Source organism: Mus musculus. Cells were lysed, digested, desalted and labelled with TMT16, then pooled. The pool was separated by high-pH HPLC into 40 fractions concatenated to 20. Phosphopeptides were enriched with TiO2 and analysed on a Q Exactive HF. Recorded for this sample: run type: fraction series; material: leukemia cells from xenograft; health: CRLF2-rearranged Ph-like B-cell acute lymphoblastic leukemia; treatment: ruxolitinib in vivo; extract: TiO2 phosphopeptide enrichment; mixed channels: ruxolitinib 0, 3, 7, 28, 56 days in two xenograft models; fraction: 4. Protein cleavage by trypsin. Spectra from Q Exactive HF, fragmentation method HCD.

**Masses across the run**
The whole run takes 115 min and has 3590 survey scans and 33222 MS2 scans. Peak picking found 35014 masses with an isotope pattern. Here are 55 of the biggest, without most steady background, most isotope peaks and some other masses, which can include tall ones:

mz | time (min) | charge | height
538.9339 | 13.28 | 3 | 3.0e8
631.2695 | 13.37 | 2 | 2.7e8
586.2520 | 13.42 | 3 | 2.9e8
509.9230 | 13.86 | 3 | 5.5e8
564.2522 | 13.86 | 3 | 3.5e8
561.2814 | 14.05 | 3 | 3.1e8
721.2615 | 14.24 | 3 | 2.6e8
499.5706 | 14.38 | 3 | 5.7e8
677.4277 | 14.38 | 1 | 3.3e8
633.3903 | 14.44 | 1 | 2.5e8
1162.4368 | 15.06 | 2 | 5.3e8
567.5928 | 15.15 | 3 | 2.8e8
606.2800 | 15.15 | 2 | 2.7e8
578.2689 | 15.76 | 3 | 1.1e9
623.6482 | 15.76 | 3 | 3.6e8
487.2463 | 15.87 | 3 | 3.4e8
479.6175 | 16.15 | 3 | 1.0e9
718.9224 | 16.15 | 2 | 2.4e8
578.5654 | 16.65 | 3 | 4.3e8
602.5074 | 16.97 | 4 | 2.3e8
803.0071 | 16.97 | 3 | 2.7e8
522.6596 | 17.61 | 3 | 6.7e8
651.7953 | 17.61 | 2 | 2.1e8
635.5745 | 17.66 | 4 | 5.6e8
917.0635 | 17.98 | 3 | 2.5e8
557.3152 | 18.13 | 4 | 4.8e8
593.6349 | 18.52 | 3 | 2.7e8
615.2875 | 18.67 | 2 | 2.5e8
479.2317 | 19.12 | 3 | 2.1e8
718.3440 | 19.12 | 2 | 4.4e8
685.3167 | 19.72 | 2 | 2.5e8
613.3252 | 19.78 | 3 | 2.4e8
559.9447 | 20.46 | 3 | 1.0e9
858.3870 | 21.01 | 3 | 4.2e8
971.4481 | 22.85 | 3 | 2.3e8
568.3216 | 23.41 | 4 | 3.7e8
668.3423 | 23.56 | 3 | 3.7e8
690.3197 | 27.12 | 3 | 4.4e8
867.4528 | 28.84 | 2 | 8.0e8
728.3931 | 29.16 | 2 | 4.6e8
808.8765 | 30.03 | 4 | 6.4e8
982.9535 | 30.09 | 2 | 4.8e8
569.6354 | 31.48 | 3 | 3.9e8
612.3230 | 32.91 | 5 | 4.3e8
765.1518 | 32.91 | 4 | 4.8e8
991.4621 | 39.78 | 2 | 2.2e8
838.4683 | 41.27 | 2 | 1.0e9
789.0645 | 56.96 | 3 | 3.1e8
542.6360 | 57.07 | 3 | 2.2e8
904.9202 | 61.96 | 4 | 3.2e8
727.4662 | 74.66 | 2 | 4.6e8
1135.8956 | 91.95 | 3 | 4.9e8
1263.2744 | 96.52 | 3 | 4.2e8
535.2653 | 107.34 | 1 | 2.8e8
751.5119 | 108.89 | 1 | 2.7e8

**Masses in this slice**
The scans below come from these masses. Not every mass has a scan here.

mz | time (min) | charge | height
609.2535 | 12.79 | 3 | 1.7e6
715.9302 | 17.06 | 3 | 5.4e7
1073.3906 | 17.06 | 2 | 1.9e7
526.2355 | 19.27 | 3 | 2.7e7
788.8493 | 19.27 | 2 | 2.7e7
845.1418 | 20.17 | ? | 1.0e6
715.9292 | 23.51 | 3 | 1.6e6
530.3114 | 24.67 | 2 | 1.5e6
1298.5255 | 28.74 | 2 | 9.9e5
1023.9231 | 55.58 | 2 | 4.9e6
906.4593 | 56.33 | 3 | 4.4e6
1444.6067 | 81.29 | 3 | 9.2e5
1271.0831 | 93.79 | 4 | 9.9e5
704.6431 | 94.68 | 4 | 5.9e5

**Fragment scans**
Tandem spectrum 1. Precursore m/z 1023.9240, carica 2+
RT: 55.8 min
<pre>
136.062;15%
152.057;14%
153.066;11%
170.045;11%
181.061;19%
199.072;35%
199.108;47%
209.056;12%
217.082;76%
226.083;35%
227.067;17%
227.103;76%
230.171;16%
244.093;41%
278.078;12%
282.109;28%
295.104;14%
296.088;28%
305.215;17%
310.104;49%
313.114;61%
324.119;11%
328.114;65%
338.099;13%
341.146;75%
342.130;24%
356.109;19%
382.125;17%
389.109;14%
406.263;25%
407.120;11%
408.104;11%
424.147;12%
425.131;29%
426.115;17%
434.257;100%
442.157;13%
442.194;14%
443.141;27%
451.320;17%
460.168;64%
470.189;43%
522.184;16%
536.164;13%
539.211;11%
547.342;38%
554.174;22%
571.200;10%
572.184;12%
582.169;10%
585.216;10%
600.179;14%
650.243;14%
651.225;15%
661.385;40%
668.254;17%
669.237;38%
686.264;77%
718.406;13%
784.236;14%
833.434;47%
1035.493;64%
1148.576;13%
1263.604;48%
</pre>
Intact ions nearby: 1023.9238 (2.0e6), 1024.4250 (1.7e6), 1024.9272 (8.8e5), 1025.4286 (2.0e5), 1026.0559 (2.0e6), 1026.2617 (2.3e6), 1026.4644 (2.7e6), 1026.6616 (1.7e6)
Candidates:
1. (+304.21)-ELNGDSDLDPENES(+79.97)E, almost certain
Fragment matches:
mz,ion
784.24,y6
434.26,b1
547.34,b2
661.39,b3
718.41,b4
833.43,b5
1035.49,b7
1148.58,b8
1263.60,b9
217.08,y2-H3PO4
460.17,y4-H3PO4
686.26,y6-H3PO4
406.26,a1
324.12,int DPE-H2O
341.15,int PEN
342.13,int DPE
470.19,int PENE
305.22,tag ion

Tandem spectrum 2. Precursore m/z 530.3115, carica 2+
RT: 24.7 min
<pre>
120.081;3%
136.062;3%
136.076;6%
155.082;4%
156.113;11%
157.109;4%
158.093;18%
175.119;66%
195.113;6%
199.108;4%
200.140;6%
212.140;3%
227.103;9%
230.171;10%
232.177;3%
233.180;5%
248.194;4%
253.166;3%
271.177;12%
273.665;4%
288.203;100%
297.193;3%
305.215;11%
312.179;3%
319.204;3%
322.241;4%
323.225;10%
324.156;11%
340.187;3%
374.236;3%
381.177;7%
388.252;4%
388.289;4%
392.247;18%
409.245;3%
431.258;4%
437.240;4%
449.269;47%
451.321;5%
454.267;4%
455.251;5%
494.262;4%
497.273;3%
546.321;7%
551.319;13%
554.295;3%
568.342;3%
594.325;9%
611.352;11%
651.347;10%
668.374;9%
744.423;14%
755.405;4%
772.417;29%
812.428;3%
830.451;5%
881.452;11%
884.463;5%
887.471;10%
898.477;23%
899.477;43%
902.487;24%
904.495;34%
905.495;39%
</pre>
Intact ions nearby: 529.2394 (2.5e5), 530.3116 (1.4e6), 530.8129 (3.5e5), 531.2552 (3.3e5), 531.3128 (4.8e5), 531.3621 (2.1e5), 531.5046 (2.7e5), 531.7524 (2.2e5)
Candidates:
1. (+304.21)-SGPPELR, almost certain
Fragment matches:
mz,ion
175.12,y1
288.20,y2
611.35,y5
668.37,y6
392.25,b1
449.27,b2
546.32,b3
772.42,b5
157.11,y1-H2O
158.09,y1-NH3
271.18,y2-NH3
497.27,y4-NH3
594.33,y5-NH3
651.35,y6-NH3
431.26,b2-H2O
744.42,a5
155.08,int GP
195.11,int PP
199.11,int PE-CO
227.10,int PE
324.16,int PPE
340.19,int PEL
381.18,int GPPE
437.24,int PPEL
305.22,tag ion

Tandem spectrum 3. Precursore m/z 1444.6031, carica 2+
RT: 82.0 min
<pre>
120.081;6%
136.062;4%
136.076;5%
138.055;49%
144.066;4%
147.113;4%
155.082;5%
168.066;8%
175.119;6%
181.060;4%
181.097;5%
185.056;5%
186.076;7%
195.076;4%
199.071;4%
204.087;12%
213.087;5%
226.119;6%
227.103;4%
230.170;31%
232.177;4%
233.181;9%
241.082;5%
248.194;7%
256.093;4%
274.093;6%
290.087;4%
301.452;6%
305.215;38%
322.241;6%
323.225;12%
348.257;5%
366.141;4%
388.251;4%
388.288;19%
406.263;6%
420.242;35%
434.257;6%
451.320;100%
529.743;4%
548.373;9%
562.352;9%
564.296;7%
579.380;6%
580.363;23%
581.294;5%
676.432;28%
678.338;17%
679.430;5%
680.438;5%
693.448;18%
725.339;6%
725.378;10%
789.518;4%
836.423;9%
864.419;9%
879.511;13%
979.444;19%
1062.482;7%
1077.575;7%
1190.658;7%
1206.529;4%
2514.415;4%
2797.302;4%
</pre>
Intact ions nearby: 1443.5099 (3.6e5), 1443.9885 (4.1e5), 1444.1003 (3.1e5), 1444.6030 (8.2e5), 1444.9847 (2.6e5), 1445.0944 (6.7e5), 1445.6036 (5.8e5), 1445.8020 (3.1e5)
Candidates:
1. (+304.21)-DSGNWDT(+79.97)SGS(+79.97)ELS(+79.97)EGELEK(+304.21), about even
2. (+304.21)-DSGNWDTS(+79.97)GS(+79.97)ELS(+79.97)EGELEK(+304.21), less likely
3. (+304.21)-DSGNWDT(+79.97)S(+79.97)GSELS(+79.97)EGELEK(+304.21), less likely
Localization is not certain.
Fragment matches, assuming the first:
mz,ion
451.32,y1
580.36,y2
693.45,y3
879.51,y5
420.24,b1
564.30,b3
678.34,b4
864.42,b5
979.44,b6
562.35,y2-H2O
1077.58,y7-H3PO4
1190.66,y8-H3PO4
1062.48,b7-H3PO4
1206.53,b9-H3PO4
836.42,a5
305.22,tag ion

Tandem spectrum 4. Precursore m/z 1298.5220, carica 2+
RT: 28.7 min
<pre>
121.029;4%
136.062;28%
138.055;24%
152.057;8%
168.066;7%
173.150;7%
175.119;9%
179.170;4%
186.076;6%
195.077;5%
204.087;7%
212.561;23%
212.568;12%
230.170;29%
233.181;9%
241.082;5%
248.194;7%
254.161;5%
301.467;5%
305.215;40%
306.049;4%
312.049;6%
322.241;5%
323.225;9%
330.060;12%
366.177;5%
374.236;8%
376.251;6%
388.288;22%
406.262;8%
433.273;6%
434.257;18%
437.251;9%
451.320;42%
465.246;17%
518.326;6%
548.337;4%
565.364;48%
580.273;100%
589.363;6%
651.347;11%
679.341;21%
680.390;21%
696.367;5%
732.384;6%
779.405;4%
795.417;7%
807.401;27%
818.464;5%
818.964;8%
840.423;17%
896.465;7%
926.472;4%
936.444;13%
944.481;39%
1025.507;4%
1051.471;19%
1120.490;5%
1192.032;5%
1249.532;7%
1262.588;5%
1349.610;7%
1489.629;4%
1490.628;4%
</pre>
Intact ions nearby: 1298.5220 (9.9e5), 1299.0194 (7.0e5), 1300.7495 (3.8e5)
Candidates:
1. (+304.21)-C(+57.02)DVQEDS(+79.97)EGS(+79.97)ETDDNK(+304.21), almost certain
Fragment matches:
mz,ion
451.32,y1
565.36,y2
680.39,y3
795.42,y4
896.47,y5
1025.51,y6
1249.53,y8
465.25,b1
580.27,b2
679.34,b3
807.40,b4
936.44,b5
1051.47,b6
548.34,y2-NH3
1120.49,b7-H3PO4
437.25,a1
651.35,a3
779.41,a4
305.22,tag ion

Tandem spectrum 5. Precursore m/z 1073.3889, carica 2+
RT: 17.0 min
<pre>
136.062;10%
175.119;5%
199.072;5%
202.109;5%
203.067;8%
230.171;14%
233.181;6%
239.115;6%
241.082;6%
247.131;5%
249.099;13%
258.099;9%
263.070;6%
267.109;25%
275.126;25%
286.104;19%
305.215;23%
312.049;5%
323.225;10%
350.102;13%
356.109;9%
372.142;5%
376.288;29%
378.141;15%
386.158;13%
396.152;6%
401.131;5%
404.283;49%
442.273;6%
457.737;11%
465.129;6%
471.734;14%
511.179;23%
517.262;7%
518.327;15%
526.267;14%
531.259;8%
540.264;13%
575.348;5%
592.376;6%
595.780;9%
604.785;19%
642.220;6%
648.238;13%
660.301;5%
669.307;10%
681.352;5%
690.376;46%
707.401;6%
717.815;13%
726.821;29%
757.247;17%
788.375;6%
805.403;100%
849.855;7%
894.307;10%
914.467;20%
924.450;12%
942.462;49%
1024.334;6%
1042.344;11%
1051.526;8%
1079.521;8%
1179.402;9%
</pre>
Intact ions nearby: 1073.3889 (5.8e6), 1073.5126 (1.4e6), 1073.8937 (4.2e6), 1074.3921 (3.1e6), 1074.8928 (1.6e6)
Candidates:
1. (+304.21)-VNGDDHHEEDMDM(+15.99)S(+79.97)D, almost certain
Fragment matches:
mz,ion
404.28,b1
518.33,b2
575.35,b3
690.38,b4
805.40,b5
942.46,b6
1079.52,b7
540.26,b7++
604.79,b8++
669.31,b9++
726.82,b10++
849.86,b12++
203.07,y2-H3PO4
350.10,y3-H3PO4
465.13,y4-H3PO4
788.38,b5-NH3
924.45,b6-H2O
531.26,b7-H2O++
595.78,b8-H2O++
660.30,b9-H2O++
717.82,b10-H2O++
376.29,a1
914.47,a6
1051.53,a7
239.12,int HE-CO
247.13,int HH-CO
249.10,int HE-H2O
263.07,int DM(+15.99)
267.11,int HE
275.13,int HH
378.14,int HEE-H2O
396.15,int HEE
511.18,int HEED
305.22,tag ion

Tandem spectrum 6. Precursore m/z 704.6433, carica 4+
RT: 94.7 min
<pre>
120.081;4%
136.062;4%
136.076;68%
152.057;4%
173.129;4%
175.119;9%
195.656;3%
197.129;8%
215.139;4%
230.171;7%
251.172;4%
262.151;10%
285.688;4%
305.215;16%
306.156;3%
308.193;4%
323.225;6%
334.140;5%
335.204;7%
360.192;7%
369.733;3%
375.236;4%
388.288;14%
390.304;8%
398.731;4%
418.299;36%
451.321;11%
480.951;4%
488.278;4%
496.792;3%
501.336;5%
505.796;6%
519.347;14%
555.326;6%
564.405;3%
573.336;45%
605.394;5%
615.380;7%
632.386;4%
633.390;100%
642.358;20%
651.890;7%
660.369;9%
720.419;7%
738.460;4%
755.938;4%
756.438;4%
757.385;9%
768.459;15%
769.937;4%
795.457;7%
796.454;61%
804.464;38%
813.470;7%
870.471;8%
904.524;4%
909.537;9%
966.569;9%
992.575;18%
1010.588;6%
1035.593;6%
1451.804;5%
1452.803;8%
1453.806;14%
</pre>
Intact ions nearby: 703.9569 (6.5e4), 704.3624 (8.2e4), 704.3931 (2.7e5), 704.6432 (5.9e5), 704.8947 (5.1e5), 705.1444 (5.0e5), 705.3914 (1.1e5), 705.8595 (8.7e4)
Candidates:
1. (+304.21)-ITNYLTVPAHK(+304.21)LDS(+79.97)PTLSR at M+1, almost certain
Fragment matches:
mz,ion
175.12,y1
262.15,y2
375.24,y3
573.34,y5
418.30,b1
519.35,b2
633.39,b3
796.45,b4
909.54,b5
1010.59,b6
555.33,y5-H2O
642.36,y6-H3PO4
757.39,y7-H3PO4
870.47,y8-H3PO4
651.89,y9-H3PO4++
720.42,y10-H3PO4++
755.94,y11-H3PO4++
804.46,y12-H3PO4++
904.52,y14-H3PO4++
501.34,b2-H2O
615.38,b3-H2O
992.58,b6-H2O
390.30,a1
605.39,a3
768.46,a4
197.13,int VP
215.14,int LT
306.16,int PAH
738.46,int PAHK(+304.21)
966.57,int PAHK(+304.21)LD
136.08,imm(Y)
305.22,tag ion
756.44,y11-H3PO4++ iso1

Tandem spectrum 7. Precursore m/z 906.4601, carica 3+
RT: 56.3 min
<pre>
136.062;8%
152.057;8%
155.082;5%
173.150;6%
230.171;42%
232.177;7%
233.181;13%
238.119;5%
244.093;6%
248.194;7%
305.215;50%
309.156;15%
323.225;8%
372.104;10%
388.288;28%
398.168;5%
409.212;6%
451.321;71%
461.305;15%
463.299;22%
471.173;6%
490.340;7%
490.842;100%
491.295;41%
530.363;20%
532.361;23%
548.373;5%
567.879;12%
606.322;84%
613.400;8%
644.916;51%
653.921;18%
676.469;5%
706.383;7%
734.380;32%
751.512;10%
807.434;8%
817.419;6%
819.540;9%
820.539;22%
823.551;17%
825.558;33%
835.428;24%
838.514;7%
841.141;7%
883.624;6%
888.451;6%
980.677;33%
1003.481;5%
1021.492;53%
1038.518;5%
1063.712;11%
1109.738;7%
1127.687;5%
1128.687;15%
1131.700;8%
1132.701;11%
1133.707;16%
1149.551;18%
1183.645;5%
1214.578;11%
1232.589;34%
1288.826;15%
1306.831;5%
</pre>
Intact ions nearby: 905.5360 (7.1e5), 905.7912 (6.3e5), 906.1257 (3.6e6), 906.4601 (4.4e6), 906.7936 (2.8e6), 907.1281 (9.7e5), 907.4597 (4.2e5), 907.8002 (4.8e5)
Candidates:
1. (+304.21)-WDQTADQT(+79.97)PGAT(+79.97)PK(+304.21)K(+304.21) at M+1, almost certain
Fragment matches:
mz,ion
451.32,y1
883.62,y2
980.68,y3
490.84,y3++
491.30,b1
606.32,b2
734.38,b3
835.43,b4
1021.49,b6
1149.55,b7
1063.71,y4-H3PO4
532.36,y4-H3PO4++
567.88,y5-H3PO4++
1288.83,y7-H3PO4
644.92,y7-H3PO4++
817.42,b4-H2O
888.45,b5-H2O
1003.48,b6-H2O
1232.59,b8-H3PO4
463.30,a1
706.38,a3
807.43,a4
155.08,int PG
244.09,int DQ
530.36,int PK(+304.21)
305.22,tag ion

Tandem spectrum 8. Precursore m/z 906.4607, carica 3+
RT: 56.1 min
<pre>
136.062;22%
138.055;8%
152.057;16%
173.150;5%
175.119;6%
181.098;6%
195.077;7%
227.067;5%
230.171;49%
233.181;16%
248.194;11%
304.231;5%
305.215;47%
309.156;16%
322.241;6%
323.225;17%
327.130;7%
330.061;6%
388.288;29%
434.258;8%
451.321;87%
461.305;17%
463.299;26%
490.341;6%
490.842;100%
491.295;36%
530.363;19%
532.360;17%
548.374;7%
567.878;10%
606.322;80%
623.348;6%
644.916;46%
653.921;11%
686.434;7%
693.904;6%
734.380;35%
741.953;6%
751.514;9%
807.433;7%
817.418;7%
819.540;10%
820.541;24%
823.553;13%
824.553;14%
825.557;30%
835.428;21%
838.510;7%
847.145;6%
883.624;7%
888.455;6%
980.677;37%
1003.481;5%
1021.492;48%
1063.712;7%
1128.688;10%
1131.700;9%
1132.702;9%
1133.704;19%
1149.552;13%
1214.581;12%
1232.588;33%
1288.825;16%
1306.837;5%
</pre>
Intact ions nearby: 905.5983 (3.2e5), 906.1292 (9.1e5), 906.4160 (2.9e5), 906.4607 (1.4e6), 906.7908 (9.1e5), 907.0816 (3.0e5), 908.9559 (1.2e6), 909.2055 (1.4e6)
Candidates:
1. (+304.21)-WDQTADQT(+79.97)PGAT(+79.97)PK(+304.21)K(+304.21) at M+1, almost certain
Fragment matches:
mz,ion
451.32,y1
883.62,y2
980.68,y3
490.84,y3++
693.90,y7++
491.30,b1
606.32,b2
734.38,b3
835.43,b4
1021.49,b6
1149.55,b7
1063.71,y4-H3PO4
532.36,y4-H3PO4++
567.88,y5-H3PO4++
1288.83,y7-H3PO4
644.92,y7-H3PO4++
817.42,b4-H2O
888.46,b5-H2O
1003.48,b6-H2O
1232.59,b8-H3PO4
463.30,a1
807.43,a4
530.36,int PK(+304.21)
305.22,tag ion

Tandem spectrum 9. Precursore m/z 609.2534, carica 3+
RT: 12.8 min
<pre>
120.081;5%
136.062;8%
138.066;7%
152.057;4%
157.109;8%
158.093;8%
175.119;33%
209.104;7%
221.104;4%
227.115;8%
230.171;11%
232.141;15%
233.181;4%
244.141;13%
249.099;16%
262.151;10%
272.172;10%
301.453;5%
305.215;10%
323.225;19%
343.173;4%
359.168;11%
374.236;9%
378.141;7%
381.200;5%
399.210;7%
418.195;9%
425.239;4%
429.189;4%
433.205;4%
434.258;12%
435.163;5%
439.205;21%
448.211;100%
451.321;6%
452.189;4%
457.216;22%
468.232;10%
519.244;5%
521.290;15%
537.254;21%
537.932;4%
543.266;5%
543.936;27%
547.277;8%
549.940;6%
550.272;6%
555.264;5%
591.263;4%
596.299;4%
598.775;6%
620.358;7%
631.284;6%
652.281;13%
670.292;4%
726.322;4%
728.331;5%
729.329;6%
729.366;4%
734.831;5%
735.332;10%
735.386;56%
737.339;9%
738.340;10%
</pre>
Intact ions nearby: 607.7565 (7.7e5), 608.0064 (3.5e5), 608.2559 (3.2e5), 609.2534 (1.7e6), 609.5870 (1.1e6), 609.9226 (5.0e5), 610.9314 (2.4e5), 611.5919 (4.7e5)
Candidates:
1. (+304.21)-ESVDS(+79.97)RDSSHS(+79.97)R, about even
2. (+304.21)-ESVDS(+79.97)RDSS(+79.97)HSR, about even
3. (+304.21)-ESVDS(+79.97)RDS(+79.97)SHSR, less likely
Localization is not certain.
Fragment matches, assuming the first:
mz,ion
175.12,y1
434.26,b1
521.29,b2
620.36,b3
735.39,b4
157.11,y1-H2O
158.09,y1-NH3
244.14,y2-H3PO4
381.20,y3-H3PO4
468.23,y4-H3PO4
555.26,y5-H3PO4
670.29,y6-H3PO4
359.17,int RDS
305.22,tag ion

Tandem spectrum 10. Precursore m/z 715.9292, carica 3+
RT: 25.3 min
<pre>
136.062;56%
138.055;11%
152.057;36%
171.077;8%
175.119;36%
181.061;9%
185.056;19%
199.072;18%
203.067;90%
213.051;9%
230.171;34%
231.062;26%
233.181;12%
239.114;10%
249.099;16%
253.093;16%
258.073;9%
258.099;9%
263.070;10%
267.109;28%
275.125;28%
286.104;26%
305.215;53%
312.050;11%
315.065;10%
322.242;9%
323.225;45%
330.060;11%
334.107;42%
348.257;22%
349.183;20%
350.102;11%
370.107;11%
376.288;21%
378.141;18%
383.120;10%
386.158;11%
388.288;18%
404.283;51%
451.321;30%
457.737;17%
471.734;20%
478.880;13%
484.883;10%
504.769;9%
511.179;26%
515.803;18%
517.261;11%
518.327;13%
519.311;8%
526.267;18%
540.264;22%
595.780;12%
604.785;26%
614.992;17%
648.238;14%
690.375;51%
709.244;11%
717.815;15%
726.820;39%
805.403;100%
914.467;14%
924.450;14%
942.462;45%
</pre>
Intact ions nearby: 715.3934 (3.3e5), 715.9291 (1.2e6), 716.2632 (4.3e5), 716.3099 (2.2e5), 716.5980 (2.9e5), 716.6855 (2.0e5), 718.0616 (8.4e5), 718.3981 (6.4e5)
The same neutral mass as scan 5, at another charge, but 8 min later. A modification may sit on another residue here, which would move the fragments between the two sites. The peaks in common include scan 5's b1, b2, b4, b5, b6, b7++, b8++ and b10++.
Candidates:
1. (+304.21)-VNGDDHHEEDM(+15.99)DMS(+79.97)D, about even
2. (+304.21)-VNGDDHHEEDMDM(+15.99)S(+79.97)D, about even
Localization is not certain.
Fragment matches, assuming the first:
mz,ion
404.28,b1
518.33,b2
690.38,b4
805.40,b5
942.46,b6
471.73,b6++
540.26,b7++
604.79,b8++
726.82,b10++
203.07,y2-H3PO4
334.11,y3-H3PO4
924.45,b6-H2O
595.78,b8-H2O++
717.82,b10-H2O++
376.29,a1
914.47,a6
511.18,int HEED
305.22,tag ion

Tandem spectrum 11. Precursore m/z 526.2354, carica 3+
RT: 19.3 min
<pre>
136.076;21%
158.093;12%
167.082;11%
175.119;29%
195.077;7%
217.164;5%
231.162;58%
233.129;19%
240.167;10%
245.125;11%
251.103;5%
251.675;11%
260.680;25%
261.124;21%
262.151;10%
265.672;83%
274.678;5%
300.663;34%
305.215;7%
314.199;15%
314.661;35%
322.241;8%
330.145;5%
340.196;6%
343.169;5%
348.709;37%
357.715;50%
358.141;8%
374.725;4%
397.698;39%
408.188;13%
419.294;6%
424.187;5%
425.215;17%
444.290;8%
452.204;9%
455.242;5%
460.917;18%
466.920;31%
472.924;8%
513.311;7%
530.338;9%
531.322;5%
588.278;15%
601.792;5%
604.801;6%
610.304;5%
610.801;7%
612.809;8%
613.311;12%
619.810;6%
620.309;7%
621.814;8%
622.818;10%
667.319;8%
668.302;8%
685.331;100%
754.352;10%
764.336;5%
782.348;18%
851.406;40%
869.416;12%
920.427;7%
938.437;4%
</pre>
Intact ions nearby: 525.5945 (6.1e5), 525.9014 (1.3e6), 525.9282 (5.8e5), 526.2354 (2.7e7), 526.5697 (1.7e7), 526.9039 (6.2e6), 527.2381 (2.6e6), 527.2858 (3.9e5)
Candidates:
1. (+304.21)-RS(+79.97)PS(+79.97)PYYSR, almost certain
Fragment matches:
mz,ion
175.12,y1
262.15,y2
425.22,y3
588.28,y4
685.33,y5
343.17,y5++
231.16,b1++
314.66,b2++
158.09,y1-NH3
245.13,y2-NH3
408.19,y3-NH3
667.32,y5-H2O
668.30,y5-NH3
754.35,y6-H3PO4
851.41,y7-H3PO4
530.34,b2-H3PO4
610.30,b2-H2O
265.67,b2-H3PO4++
314.20,b3-H3PO4++
397.70,b4-H3PO4++
233.13,int PY-CO
251.10,int YS
261.12,int PY
424.19,int PYY
136.08,imm(Y)
305.22,tag ion

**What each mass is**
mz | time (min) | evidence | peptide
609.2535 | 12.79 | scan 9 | (+304.21)-ESVDS(+79.97)RDSSHS(+79.97)R (site uncertain)
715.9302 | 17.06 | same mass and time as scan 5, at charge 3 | (+304.21)-VNGDDHHEEDMDM(+15.99)S(+79.97)D
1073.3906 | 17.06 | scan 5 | (+304.21)-VNGDDHHEEDMDM(+15.99)S(+79.97)D
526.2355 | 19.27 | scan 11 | (+304.21)-RS(+79.97)PS(+79.97)PYYSR
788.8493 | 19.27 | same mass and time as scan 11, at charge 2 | (+304.21)-RS(+79.97)PS(+79.97)PYYSR
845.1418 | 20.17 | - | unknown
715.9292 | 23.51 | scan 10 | (+304.21)-VNGDDHHEEDM(+15.99)DMS(+79.97)D (site uncertain)
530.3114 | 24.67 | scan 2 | (+304.21)-SGPPELR
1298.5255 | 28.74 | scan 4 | (+304.21)-C(+57.02)DVQEDS(+79.97)EGS(+79.97)ETDDNK(+304.21)
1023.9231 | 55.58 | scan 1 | (+304.21)-ELNGDSDLDPENES(+79.97)E
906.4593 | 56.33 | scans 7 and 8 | (+304.21)-WDQTADQT(+79.97)PGAT(+79.97)PK(+304.21)K(+304.21) at M+1
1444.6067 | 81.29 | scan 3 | (+304.21)-DSGNWDT(+79.97)SGS(+79.97)ELS(+79.97)EGELEK(+304.21) (site uncertain)
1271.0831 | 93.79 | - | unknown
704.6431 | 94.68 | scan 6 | (+304.21)-ITNYLTVPAHK(+304.21)LDS(+79.97)PTLSR at M+1